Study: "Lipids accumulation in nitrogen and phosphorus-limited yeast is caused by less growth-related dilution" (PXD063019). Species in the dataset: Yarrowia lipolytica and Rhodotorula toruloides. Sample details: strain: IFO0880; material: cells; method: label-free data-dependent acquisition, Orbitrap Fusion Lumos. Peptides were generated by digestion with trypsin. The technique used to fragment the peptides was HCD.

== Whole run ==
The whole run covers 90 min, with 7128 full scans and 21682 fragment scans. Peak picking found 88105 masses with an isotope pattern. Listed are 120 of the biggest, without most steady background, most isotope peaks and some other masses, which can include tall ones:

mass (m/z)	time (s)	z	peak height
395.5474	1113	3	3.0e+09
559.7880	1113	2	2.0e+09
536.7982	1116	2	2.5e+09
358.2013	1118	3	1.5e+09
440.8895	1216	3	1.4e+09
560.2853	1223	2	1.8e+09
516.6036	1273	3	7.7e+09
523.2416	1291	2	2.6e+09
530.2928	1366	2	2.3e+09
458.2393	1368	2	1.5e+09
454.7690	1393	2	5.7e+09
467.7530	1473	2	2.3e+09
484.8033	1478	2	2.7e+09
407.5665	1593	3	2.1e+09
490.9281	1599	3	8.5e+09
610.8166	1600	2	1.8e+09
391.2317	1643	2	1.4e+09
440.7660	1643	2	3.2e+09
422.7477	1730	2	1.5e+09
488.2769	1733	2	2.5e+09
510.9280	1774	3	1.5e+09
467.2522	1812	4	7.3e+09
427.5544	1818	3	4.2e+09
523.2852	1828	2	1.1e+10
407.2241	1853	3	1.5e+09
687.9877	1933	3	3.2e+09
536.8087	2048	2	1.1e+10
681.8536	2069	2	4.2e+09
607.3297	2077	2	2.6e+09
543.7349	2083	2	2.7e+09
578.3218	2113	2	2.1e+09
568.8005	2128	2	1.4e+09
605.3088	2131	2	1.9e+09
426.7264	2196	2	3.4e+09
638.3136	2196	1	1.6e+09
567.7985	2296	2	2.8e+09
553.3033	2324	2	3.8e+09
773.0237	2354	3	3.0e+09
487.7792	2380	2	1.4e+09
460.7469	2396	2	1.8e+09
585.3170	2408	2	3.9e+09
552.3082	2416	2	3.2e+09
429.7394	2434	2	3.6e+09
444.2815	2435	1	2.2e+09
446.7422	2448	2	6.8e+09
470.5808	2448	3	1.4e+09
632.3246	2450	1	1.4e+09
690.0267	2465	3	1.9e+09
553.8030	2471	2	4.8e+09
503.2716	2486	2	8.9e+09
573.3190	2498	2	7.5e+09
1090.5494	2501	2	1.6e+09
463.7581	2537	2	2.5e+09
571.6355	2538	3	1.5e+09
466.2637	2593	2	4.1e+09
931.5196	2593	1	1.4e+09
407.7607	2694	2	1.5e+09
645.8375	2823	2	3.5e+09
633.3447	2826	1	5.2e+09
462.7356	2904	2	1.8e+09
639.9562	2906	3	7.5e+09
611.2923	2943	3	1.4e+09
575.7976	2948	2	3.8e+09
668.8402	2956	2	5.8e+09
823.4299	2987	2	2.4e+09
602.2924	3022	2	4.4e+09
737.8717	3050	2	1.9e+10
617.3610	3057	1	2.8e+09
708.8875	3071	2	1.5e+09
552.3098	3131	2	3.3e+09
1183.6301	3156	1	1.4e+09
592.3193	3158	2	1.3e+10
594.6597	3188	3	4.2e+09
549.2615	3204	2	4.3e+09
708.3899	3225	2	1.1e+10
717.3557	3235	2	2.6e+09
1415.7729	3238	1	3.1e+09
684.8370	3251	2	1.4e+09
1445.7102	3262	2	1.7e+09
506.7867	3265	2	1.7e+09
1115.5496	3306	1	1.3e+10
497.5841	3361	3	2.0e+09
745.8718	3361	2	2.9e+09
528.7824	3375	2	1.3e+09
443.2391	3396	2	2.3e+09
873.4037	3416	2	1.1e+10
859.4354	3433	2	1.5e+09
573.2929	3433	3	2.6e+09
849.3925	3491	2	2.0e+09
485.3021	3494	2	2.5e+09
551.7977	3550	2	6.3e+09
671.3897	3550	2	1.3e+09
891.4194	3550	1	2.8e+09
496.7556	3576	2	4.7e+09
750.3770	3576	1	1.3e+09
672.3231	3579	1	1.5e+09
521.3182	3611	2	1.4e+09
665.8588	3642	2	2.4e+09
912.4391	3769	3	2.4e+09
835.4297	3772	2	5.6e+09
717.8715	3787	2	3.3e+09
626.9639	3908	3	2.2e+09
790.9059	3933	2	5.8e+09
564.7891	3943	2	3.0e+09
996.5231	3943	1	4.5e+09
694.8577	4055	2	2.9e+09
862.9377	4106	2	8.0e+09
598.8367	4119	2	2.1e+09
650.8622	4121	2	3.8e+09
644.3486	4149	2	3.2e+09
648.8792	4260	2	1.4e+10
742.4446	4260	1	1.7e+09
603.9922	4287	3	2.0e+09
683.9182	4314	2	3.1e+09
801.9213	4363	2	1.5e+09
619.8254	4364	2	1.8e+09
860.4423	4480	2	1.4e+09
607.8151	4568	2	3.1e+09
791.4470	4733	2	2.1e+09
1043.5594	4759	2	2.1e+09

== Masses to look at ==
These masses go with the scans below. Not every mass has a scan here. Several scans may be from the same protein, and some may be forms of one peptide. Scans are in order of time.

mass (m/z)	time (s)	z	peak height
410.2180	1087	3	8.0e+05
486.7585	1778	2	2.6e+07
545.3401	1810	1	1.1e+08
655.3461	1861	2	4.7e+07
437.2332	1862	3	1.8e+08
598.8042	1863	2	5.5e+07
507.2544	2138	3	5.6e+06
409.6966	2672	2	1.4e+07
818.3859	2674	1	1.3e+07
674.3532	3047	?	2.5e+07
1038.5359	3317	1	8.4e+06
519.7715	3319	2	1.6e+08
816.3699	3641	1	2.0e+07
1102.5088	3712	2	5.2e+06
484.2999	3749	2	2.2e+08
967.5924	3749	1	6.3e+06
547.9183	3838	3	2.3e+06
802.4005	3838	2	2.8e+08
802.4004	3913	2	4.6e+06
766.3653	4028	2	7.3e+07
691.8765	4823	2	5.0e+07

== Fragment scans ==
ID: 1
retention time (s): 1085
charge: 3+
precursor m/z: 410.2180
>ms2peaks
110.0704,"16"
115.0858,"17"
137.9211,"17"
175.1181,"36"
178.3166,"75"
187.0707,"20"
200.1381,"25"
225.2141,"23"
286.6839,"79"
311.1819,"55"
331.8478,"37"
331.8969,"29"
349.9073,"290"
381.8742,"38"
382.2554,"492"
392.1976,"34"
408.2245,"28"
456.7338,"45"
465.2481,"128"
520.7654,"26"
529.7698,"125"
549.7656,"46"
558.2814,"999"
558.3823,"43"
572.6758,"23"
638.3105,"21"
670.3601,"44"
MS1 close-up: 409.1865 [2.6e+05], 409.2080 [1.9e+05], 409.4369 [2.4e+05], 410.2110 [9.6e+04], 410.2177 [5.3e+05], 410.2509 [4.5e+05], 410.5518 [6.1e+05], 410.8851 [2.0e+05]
Likeliest peptide: LGENQDLQRR
Conf.: 0.99
Fragment ions: 558.2814 y9^2, 465.2481 y7^2, 529.7698 y8^2, 286.6839 y4^2, 549.7656 y9-NH3^2, 456.7338 y7-NH3^2, 670.3601 y5-NH3, 175.1181 y1, 408.2245 y6^2, 520.7654 y8-H2O^2, 187.0707 int. GE

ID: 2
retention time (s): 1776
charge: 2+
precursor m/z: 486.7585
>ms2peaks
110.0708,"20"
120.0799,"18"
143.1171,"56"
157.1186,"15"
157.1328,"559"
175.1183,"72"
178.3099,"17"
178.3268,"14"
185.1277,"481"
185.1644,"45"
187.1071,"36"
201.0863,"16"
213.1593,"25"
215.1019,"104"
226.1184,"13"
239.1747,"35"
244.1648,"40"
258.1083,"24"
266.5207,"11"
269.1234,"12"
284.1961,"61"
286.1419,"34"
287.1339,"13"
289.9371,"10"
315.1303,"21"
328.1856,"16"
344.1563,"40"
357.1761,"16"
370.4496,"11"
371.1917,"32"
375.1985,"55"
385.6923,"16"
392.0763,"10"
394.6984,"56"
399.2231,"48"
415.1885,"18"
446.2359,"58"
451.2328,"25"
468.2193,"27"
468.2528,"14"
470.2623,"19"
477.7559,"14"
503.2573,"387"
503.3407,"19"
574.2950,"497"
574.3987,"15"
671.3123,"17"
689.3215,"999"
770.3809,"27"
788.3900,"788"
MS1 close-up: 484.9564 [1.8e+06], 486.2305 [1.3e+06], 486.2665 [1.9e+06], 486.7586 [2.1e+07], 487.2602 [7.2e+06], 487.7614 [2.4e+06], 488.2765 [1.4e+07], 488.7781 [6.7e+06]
Likeliest peptide: ALVDAGAAER
Conf.: 0.99
Fragment ions: 689.3215 y7, 788.3900 y8, 157.1328 a2, 574.2950 y6, 185.1277 b2, 503.2573 y5, 215.1019 int. VD, 175.1183 y1, 284.1961 b3, 446.2359 y4, 394.6984 y8^2, 375.1985 y3, 399.2231 b4, 185.1644 int. LV-CO, 187.1071 int. VD-CO, 286.1419 int. VDA, 770.3809 y8-H2O, 213.1593 int. LV, 315.1303 int. DAGA, 470.2623 b5, 671.3123 y7-H2O, 201.0863 int. AE, 328.1856 int. LVD, 385.6923 y8-H2O^2, 477.7559 prec-H2O^2, 287.1339 y2-NH3

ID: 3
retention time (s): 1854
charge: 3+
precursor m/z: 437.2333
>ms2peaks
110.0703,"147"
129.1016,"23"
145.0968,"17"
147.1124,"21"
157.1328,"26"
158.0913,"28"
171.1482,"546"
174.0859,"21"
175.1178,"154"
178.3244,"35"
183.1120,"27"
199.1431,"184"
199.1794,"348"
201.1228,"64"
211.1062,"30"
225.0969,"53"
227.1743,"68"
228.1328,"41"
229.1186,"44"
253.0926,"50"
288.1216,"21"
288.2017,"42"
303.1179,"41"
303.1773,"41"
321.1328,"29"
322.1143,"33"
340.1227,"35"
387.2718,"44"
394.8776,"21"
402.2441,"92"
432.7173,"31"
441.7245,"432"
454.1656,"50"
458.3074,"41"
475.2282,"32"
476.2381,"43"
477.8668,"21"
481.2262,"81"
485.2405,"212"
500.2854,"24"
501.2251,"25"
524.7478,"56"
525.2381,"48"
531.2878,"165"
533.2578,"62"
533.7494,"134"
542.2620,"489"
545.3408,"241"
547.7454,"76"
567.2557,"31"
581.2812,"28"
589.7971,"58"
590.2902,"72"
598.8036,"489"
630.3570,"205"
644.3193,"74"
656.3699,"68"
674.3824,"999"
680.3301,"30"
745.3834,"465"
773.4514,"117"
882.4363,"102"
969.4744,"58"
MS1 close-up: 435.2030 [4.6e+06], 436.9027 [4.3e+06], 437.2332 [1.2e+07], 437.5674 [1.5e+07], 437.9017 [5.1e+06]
Likeliest peptide: LLNSHDVEVQR
Conf.: 0.99
Fragment ions: 542.2620 y9^2, 598.8036 y10^2, 745.3834 y6, 441.7245 y7^2, 199.1794 a2, 485.2405 y8^2, 630.3570 y5, 531.2878 y4, 175.1178 y1, 110.0703 immonium H, 533.7494 y9-NH3^2, 882.4363 y7, 402.2441 y3, 590.2902 y10-NH3^2, 227.1743 b2, 201.1228 int. VE-CO, 533.2578 y9-H2O^2, 969.4744 y8, 589.7971 y10-H2O^2, 225.0969 int. SH, 454.1656 int. NSHD, 253.0926 int. HD, 229.1186 int. VE, 476.2381 y8-H2O^2, 303.1773 y2, 228.1328 int. LN, 340.1227 int. SHD, 322.1143 int. SHD-H2O, 432.7173 y7-H2O^2, 211.1062 int. VE-H2O, 680.3301 b6, 158.0913 y1-NH3

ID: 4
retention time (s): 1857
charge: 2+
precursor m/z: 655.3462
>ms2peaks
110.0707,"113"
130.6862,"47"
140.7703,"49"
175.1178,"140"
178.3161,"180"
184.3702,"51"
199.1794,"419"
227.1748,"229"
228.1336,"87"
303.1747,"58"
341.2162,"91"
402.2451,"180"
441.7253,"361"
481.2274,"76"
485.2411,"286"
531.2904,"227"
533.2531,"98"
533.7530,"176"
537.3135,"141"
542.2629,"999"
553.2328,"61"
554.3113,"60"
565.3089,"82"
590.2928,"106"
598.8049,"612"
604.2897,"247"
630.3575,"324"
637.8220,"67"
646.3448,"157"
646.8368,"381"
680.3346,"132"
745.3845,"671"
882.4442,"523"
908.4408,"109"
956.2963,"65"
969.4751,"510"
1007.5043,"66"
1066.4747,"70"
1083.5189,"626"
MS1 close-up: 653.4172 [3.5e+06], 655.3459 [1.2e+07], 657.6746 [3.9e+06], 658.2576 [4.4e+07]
The same neutral mass as scan 3, in a different charge state and at about the same time. The peaks in common include that scan's y5, y6, y7, y7^2, y8, y8^2, y9^2 and y10^2.
Likeliest peptide: LLNSHDVEVQR
Conf.: 0.99
Fragment ions: 542.2629 y9^2, 745.3845 y6, 1083.5189 y9, 598.8049 y10^2, 882.4442 y7, 969.4751 y8, 199.1794 a2, 646.8368 prec-NH3^2, 441.7253 y7^2, 630.3575 y5, 485.2411 y8^2, 227.1748 b2, 531.2904 y4, 402.2451 y3, 533.7530 y9-NH3^2, 646.3448 prec-H2O^2, 537.3135 a5, 175.1178 y1, 680.3346 b6, 110.0707 immonium H, 908.4408 b8, 590.2928 y10-NH3^2, 533.2531 y9-H2O^2, 341.2162 b3, 228.1336 int. LN, 565.3089 b5, 303.1747 y2

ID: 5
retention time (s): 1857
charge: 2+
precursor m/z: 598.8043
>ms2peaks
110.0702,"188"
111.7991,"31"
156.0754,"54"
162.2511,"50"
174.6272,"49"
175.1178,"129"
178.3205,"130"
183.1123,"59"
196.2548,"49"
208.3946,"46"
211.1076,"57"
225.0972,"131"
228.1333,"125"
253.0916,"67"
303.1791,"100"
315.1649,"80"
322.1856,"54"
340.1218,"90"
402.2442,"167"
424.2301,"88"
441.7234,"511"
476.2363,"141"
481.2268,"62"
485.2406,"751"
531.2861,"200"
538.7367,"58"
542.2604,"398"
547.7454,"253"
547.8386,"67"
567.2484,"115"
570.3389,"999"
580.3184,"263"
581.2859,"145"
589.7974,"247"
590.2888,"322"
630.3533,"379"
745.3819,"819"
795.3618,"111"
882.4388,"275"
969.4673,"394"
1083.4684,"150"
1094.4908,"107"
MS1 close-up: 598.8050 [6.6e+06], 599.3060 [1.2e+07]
Relative to scan 4, this peptide measures about 113.08 Da lighter. The two peak together, so the shorter may have broken off the longer in the ion source. Shared peaks include that scan's y4, y5, y6, y7, y7^2, y8, y8^2 and y9^2. Moved by the same mass: that scan's b3 to 228.1333 (b2 here), b6 to 567.2484 (b5 here), b8 to 795.3618 (b7 here).
Likeliest peptide: LNSHDVEVQR
Conf.: 0.99
Fragment ions: 745.3819 y6, 485.2406 y8^2, 441.7234 y7^2, 542.2604 y9^2, 969.4673 y8, 630.3533 y5, 590.2888 prec-NH3^2, 882.4388 y7, 589.7974 prec-H2O^2, 531.2861 y4, 110.0702 immonium H, 402.2442 y3, 476.2363 y8-H2O^2, 225.0972 int. SH, 175.1178 y1, 228.1333 b2, 567.2484 b5, 795.3618 b7, 303.1791 y2, 340.1218 int. SHD, 315.1649 b3, 253.0916 int. HD, 211.1076 b2-NH3

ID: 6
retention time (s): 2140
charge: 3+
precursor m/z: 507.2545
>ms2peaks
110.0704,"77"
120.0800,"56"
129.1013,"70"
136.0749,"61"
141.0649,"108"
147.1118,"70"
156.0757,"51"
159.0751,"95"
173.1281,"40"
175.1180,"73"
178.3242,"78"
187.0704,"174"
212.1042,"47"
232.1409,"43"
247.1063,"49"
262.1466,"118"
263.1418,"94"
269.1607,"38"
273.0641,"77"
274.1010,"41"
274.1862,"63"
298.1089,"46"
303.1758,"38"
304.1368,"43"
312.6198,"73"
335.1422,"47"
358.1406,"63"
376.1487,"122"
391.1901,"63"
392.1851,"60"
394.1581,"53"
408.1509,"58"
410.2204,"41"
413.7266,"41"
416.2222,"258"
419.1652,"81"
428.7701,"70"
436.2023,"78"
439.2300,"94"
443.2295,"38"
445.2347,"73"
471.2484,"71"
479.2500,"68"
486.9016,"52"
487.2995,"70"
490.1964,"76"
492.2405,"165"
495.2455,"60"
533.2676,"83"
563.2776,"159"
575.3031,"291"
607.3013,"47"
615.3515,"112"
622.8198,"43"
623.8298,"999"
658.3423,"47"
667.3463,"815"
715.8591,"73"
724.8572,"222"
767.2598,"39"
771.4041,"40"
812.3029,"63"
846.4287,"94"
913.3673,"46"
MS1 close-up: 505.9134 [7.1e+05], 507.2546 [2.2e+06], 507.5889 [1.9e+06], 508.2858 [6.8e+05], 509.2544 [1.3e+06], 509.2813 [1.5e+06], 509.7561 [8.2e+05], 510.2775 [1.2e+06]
Likeliest peptide: ADSPFRPSVATESR
Conf.: 0.99
Fragment ions: 623.8298 y11^2, 667.3463 y12^2, 575.3031 y10^2, 416.2222 y11^3, 724.8572 y13^2, 187.0704 b2, 492.2405 y4, 563.2776 y5, 262.1466 y2, 159.0751 a2, 846.4287 y8, 175.1180 y1, 715.8591 y13-H2O^2, 445.2347 y12^3, 391.1901 y3, 120.0800 immonium F, 658.3423 y12-H2O^2, 274.1010 b3

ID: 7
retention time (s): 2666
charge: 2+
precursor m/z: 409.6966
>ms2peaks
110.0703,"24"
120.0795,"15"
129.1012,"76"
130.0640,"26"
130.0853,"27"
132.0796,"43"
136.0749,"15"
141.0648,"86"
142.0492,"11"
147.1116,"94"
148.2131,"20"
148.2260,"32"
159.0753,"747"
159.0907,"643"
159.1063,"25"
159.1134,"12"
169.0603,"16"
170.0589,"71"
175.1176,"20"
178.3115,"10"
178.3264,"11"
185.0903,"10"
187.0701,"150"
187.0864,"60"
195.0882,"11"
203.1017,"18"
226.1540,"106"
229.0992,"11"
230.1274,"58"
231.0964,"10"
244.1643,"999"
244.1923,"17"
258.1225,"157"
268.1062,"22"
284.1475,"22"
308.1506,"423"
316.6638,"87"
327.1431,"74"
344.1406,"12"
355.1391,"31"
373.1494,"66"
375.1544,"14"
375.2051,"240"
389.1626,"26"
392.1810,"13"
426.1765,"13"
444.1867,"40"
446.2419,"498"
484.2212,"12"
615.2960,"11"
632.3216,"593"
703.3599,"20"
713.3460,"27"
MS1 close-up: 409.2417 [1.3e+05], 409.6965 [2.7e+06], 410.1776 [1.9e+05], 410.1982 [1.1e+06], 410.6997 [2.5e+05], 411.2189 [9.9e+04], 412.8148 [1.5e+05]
Likeliest peptide: DAWAMPK
Conf.: 0.99
Fragment ions: 244.1643 y2, 159.0753 a2, 159.0907 immonium W, 632.3216 y5, 446.2419 y4, 308.1506 y5-NH3^2, 375.2051 y3, 258.1225 int. AW, 187.0701 b2, 226.1540 y2-H2O, 147.1116 y1, 316.6638 y5^2, 129.1012 y1-H2O, 373.1494 b3, 230.1274 int. AW-CO, 444.1867 b4, 355.1391 b3-H2O, 130.0853 y1-NH3, 389.1626 int. WAM, 703.3599 y6, 169.0603 b2-H2O, 426.1765 b4-H2O, 615.2960 y5-NH3, 229.0992 int. MP

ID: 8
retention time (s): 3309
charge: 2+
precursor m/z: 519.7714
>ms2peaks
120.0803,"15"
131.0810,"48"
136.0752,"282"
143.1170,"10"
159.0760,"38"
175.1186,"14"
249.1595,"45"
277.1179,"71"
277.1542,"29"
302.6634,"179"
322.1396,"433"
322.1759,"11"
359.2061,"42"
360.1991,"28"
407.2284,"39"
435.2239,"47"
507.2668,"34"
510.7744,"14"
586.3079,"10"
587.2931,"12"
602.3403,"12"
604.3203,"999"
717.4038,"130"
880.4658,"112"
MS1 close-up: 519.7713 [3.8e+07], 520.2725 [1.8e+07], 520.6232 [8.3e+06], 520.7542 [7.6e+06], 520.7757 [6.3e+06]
Likeliest peptide: SAYLPFGAGR
Conf.: 0.99
Fragment ions: 604.3203 y6, 322.1396 b3, 136.0752 immonium Y, 302.6634 y6^2, 717.4038 y7, 880.4658 y8, 131.0810 a2, 435.2239 b4, 249.1595 int. YL-CO, 359.2061 y7^2, 407.2284 a4, 159.0760 b2, 507.2668 y5, 277.1542 int. YL, 360.1991 y4, 120.0803 immonium F, 175.1186 y1, 587.2931 y6-NH3

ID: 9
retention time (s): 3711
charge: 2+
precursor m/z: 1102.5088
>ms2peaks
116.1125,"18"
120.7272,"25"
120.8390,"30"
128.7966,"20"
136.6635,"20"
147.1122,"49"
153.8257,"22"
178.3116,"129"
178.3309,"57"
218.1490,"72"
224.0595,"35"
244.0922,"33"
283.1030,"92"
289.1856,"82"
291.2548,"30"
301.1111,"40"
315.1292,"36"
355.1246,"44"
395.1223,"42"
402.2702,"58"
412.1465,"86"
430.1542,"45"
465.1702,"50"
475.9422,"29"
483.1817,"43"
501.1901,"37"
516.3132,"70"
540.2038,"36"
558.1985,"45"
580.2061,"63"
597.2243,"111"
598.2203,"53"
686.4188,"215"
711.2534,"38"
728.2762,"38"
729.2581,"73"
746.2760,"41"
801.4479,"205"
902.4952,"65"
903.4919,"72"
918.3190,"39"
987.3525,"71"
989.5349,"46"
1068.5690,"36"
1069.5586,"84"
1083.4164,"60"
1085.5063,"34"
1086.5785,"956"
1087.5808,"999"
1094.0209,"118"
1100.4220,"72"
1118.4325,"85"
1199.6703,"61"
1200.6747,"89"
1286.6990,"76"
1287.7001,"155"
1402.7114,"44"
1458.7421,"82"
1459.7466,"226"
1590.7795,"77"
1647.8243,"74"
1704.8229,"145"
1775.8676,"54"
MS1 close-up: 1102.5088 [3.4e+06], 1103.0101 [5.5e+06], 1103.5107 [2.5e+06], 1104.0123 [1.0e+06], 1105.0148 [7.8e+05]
Likeliest peptide: EGNEAGGMGDSLPSTDGLNLAAK
Conf.: 0.99
Fragment ions: 1087.5808 y11 M+1, 1086.5785 y11, 686.4188 y7, 801.4479 y8, 597.2243 b7-H2O, 283.1030 b3-H2O, 1200.6747 y12 M+1, 412.1465 b4-H2O, 1118.4325 b12, 1069.5586 y11-NH3, 289.1856 y3, 1458.7421 y15, 1286.6990 y13, 729.2581 b8-NH3, 1100.4220 b12-H2O, 218.1490 y2, 903.4919 y9 M+1, 987.3525 b11-H2O, 516.3132 y5, 902.4952 y9, 1199.6703 y12, 402.2702 y4, 598.2203 b7-NH3, 147.1122 y1, 989.5349 y10, 430.1542 b4, 483.1817 b5-H2O, 746.2760 b8, 301.1111 b3, 918.3190 b10, 728.2762 b8-H2O, 501.1901 b5, 540.2038 b6-H2O, 1068.5690 y11-H2O, 315.1292 int. NEA, 244.0922 int. NE

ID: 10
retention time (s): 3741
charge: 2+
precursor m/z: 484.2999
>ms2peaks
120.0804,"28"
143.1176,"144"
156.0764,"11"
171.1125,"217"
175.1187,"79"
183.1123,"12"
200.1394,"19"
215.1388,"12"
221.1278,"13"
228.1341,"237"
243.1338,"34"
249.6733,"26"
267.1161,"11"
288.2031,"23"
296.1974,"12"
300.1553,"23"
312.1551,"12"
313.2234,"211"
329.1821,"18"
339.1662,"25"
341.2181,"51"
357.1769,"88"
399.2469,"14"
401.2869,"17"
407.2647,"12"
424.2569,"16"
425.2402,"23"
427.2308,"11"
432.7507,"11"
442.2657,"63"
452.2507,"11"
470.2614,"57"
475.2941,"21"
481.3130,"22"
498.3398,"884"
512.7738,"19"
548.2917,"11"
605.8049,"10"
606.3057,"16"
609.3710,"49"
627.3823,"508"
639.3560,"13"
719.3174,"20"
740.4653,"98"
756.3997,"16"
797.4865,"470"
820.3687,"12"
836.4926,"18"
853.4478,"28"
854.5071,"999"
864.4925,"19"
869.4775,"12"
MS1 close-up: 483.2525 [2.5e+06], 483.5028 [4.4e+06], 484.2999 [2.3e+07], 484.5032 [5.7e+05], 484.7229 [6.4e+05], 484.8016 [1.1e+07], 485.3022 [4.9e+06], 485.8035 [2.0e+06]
Likeliest peptide: LGGLEPLIR
Conf.: 0.99
Fragment ions: 854.5071 y8, 498.3398 y4, 627.3823 y5, 797.4865 y7, 228.1341 b3, 171.1125 b2, 313.2234 a4, 143.1176 a2, 740.4653 y6, 357.1769 int. GGLE, 175.1187 y1, 442.2657 a5, 470.2614 b5, 341.2181 b4, 609.3710 y5-H2O, 243.1338 int. LE, 249.6733 y4^2, 300.1553 int. GLE, 288.2031 y2, 481.3130 y4-NH3, 475.2941 prec-H2O^2, 200.1394 a3, 836.4926 y8-H2O, 401.2869 y3, 399.2469 y7^2, 215.1388 int. LE-CO, 452.2507 b5-H2O

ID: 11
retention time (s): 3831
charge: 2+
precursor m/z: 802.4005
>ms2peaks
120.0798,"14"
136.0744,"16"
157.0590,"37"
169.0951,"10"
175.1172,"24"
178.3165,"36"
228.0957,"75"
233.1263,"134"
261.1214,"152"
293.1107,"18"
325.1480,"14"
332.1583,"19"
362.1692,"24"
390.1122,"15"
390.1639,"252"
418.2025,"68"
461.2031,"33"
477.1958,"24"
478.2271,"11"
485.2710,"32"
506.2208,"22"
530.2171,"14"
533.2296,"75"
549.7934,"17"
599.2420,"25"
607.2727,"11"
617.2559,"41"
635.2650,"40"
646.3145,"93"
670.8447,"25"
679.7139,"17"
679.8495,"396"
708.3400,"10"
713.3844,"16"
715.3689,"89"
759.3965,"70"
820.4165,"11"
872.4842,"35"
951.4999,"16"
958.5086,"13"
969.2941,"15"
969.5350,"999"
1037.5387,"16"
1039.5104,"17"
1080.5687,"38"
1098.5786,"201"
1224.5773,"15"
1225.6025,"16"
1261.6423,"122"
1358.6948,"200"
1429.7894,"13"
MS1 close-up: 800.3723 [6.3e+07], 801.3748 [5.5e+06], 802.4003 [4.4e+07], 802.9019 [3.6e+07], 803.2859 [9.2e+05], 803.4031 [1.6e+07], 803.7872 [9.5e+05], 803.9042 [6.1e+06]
Likeliest peptide: SSAPYEPLLLDNER
Conf.: 0.99
Fragment ions: 969.5350 y8, 679.8495 y11^2, 390.1639 int. PYE, 1098.5786 y9, 1358.6948 y11, 261.1214 int. PY, 233.1263 int. PY-CO, 1261.6423 y10, 646.3145 y5, 715.3689 y12^2, 228.0957 b3-H2O, 533.2296 y4, 759.3965 y6, 418.2025 y3, 617.2559 b6-H2O, 635.2650 b6, 1080.5687 y9-H2O, 157.0590 b2-H2O, 872.4842 y7, 461.2031 int. APYE, 485.2710 y8^2, 670.8447 y11-H2O^2, 175.1172 y1, 506.2208 b5, 332.1583 int. APY, 293.1107 int. YE, 549.7934 y9^2, 136.0744 immonium Y, 713.3844 int. PYEPLL, 325.1480 b4-H2O, 478.2271 a5, 607.2727 a6, 169.0951 int. AP

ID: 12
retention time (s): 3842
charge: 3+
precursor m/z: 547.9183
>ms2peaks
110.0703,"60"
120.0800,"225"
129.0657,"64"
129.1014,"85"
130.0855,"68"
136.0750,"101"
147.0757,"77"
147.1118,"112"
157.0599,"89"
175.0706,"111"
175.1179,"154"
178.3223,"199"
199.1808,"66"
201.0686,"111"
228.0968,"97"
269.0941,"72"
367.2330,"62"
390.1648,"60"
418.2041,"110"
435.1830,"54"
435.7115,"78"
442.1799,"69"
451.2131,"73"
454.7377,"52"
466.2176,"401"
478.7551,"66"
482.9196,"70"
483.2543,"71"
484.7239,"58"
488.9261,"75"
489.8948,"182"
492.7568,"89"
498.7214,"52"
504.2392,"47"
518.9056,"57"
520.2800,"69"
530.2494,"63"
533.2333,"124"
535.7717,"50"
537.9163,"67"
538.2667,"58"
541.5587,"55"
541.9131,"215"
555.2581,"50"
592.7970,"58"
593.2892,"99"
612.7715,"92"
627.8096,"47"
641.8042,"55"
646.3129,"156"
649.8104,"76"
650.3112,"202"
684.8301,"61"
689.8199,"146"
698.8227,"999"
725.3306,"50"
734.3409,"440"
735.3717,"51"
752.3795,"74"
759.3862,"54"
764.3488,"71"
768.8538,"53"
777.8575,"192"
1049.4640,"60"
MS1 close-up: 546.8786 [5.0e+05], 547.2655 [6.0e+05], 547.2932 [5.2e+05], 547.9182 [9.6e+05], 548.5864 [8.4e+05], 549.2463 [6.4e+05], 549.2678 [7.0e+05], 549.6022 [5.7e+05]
Relative to scan 11, this peptide measures about 37.95 Da heavier. The peaks in common include that scan's y1, y3, y4 and y5. Shifted by that mass, divided by the ion's charge: scan 11's y11^2 to 698.8227, y12^2 to 734.3409.
Likeliest peptide: SSAPYEPLLLDNER plus a calcium ion in place of two protons (+37.947 Da), site not determined
Conf.: 0.90
Fragment ions: 698.8227 y11^2, 734.3409 y12^2, 466.2176 y11^3, 541.9131 prec-H2O^3, 777.8575 y13^2, 489.8948 y12^3, 646.3129 y5, 175.1179 y1, 689.8199 y11-H2O^2, 533.2333 y4, 175.0706 b2, 418.2041 y3, 136.0750 immonium Y, 228.0968 b3-H2O, 157.0599 b2-H2O, 147.0757 a2, 518.9056 y13^3, 768.8538 y13-H2O^2, 725.3306 y12-H2O^2

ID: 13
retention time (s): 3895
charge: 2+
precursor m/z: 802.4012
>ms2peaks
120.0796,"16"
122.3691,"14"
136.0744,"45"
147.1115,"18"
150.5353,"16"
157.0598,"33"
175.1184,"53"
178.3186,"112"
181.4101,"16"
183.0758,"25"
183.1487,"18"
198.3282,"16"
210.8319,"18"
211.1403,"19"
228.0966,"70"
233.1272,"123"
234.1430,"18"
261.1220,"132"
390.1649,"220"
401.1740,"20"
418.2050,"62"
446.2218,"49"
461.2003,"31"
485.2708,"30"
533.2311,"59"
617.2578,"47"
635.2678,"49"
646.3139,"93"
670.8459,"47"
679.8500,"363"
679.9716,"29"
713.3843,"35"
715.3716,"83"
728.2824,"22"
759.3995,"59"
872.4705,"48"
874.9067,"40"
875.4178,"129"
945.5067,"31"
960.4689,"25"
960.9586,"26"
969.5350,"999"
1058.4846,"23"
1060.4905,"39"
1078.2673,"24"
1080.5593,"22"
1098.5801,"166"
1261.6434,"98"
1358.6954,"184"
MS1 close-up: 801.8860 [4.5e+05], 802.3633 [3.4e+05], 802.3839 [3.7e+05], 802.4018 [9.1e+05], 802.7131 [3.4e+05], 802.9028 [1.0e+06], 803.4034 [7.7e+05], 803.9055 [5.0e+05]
The same precursor as scan 11. Shared peaks include that scan's y6, y8, y8^2, y9, y10, y11, y11^2 and y12^2.
Likeliest peptide: SSAPYEPLLLDNER
Conf.: 0.99
Fragment ions: 969.5350 y8, 679.8500 y11^2, 390.1649 int. PYE, 1358.6954 y11, 1098.5801 y9, 261.1220 int. PY, 233.1272 int. PY-CO, 1261.6434 y10, 646.3139 y5, 715.3716 y12^2, 228.0966 b3-H2O, 418.2050 y3, 533.2311 y4, 759.3995 y6, 175.1184 y1, 635.2678 b6, 617.2578 b6-H2O, 670.8459 y11-H2O^2, 136.0744 immonium Y, 713.3843 int. PYEPLL, 157.0598 b2-H2O, 461.2003 int. APYE, 485.2708 y8^2, 1080.5593 y9-H2O, 401.1740 y3-NH3

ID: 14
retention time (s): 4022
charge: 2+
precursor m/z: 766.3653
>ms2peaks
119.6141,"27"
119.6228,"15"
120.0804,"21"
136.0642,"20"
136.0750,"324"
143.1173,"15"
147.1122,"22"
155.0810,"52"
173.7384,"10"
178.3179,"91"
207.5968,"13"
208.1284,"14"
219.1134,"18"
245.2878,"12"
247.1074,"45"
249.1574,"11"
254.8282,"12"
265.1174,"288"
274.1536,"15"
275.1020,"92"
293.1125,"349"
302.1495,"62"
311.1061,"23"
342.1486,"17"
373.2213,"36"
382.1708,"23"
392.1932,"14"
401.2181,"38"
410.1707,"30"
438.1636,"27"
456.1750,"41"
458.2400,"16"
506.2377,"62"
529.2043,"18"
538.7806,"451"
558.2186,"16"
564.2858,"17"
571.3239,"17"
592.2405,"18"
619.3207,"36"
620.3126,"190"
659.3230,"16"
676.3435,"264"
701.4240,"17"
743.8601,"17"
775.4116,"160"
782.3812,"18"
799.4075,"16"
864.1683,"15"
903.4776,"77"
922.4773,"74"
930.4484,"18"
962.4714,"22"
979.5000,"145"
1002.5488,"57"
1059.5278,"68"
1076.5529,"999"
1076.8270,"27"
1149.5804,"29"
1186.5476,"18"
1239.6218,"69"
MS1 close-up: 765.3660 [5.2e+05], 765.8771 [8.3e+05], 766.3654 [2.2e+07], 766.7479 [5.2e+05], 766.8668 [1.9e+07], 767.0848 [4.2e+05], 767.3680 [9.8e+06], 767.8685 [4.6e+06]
Likeliest peptide: EYYPGFVGLNNMK
Conf.: 0.99
Fragment ions: 1076.5529 y10, 538.7806 y10^2, 293.1125 b2, 136.0750 immonium Y, 265.1174 a2, 676.3435 y6, 620.3126 y11^2, 775.4116 y7, 979.5000 y9, 275.1020 b2-H2O, 922.4773 y8, 1239.6218 y11, 1059.5278 y10-NH3, 302.1495 int. PGF, 506.2377 y4, 155.0810 int. PG, 456.1750 b3, 401.2181 int. PGFV, 619.3207 y5, 438.1636 b3-H2O, 962.4714 y9-NH3, 147.1122 y1, 120.0804 immonium F, 592.2405 b5-H2O, 571.3239 int. PGFVGL, 659.3230 y6-NH3, 458.2400 int. PGFVG, 392.1932 y3

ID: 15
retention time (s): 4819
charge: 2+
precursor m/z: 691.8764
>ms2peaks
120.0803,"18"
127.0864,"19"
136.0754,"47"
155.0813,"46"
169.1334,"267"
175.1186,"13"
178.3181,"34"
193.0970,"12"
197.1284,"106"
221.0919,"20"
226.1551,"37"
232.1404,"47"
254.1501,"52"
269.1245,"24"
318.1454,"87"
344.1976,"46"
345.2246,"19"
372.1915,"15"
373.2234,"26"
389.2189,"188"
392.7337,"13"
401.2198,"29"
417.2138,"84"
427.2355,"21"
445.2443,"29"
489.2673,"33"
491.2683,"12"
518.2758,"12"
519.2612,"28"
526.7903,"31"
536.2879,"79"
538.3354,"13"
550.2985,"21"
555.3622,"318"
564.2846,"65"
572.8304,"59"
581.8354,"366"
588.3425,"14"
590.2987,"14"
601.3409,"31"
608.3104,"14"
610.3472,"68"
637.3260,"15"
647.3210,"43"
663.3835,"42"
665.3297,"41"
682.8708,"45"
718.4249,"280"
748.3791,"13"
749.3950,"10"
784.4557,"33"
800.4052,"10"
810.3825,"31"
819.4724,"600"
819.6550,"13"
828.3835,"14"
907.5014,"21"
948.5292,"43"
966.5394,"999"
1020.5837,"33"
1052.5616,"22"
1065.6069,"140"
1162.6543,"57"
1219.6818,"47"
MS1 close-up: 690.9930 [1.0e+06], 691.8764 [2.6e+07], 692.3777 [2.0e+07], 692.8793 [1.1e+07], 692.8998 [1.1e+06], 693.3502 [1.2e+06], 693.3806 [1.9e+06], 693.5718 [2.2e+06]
Likeliest peptide: YGPVFTYPLLGR
Conf.: 0.99
Fragment ions: 966.5394 y8, 819.4724 y7, 581.8354 y10^2, 555.3622 y5, 718.4249 y6, 169.1334 int. PV-CO, 389.2189 a4, 1065.6069 y9, 197.1284 int. PV, 318.1454 b3, 417.2138 b4, 536.2879 a5, 610.3472 y11^2, 564.2846 b5, 572.8304 y10-H2O^2, 1162.6543 y10, 254.1501 int. GPV, 232.1404 y2, 136.0754 immonium Y, 1219.6818 y11, 344.1976 int. PVF, 155.0813 int. GP, 682.8708 prec-H2O^2, 948.5292 y8-H2O, 647.3210 b6-H2O, 665.3297 b6, 601.3409 y11-H2O^2, 810.3825 b7-H2O, 445.2443 int. PVFT, 401.2198 int. GPVF, 221.0919 b2, 127.0864 int. GP-CO, 345.2246 y3, 120.0803 immonium F, 608.3104 int. PVFTY, 175.1186 y1, 538.3354 y5-NH3, 193.0970 a2

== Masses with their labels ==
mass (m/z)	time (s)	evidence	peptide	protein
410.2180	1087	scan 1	LGENQDLQRR	Cytochrome P450 (A0A0K3CAX2)
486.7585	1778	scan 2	ALVDAGAAER	Vacuolar protein 8 (A0A061BIJ2)
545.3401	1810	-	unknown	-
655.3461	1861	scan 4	LLNSHDVEVQR	Vacuolar protein 8 (A0A061BIJ2)
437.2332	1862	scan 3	LLNSHDVEVQR	Vacuolar protein 8 (A0A061BIJ2)
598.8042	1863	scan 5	LNSHDVEVQR	Vacuolar protein 8 (A0A061BIJ2)
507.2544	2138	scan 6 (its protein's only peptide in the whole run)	ADSPFRPSVATESR	J domain-containing protein (A0A2T0A7I9) (rests on one peptide)
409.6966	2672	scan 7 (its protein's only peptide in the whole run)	DAWAMPK	Formin binding protein (A0A511KDQ1) (rests on one peptide)
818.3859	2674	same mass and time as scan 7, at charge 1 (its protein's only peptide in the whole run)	DAWAMPK	Formin binding protein (A0A511KDQ1) (rests on one peptide)
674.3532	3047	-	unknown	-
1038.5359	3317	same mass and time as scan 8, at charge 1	SAYLPFGAGR	Cytochrome P450 (A0A0K3CAX2)
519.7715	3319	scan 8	SAYLPFGAGR	Cytochrome P450 (A0A0K3CAX2)
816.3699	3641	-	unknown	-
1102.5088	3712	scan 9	EGNEAGGMGDSLPSTDGLNLAAK	Spindle pole body protein (A0A2T0ABF9)
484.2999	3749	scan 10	LGGLEPLIR	Vacuolar protein 8 (A0A061BIJ2)
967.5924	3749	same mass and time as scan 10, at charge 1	LGGLEPLIR	Vacuolar protein 8 (A0A061BIJ2)
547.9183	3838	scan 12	SSAPYEPLLLDNER + a calcium ion in place of two protons (+37.947 Da) (site open)	Vacuolar protein 8 (A0A061BIJ2)
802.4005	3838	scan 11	SSAPYEPLLLDNER	Vacuolar protein 8 (A0A061BIJ2)
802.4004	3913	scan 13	SSAPYEPLLLDNER	Vacuolar protein 8 (A0A061BIJ2)
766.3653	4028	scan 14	EYYPGFVGLNNMK	Spindle pole body protein (A0A2T0ABF9)
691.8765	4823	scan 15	YGPVFTYPLLGR	Cytochrome P450 (A0A0K3CAX2)

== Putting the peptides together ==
- Scans 1, 8 and 15: 3 peptides of Cytochrome P450 (FGENESH: predicted gene_3.89, A0A0K3CAX2). These scans cover residues 70-81, 312-321 and 467-476 of its 535 residues.
- Scans 2, 3, 4, 5, 10, 11, 12 and 13: 5 peptides of Vacuolar protein 8 (RHTO0S_33e00584g, A0A061BIJ2). These scans cover residues 13-26, 94-104, 126-134 and 372-381 of its 560 residues.
- Scans 9 and 14: 2 peptides of Spindle pole body protein (AAT19DRAFT_14361, A0A2T0ABF9). These scans cover residues 85-107 and 335-347 of its 717 residues.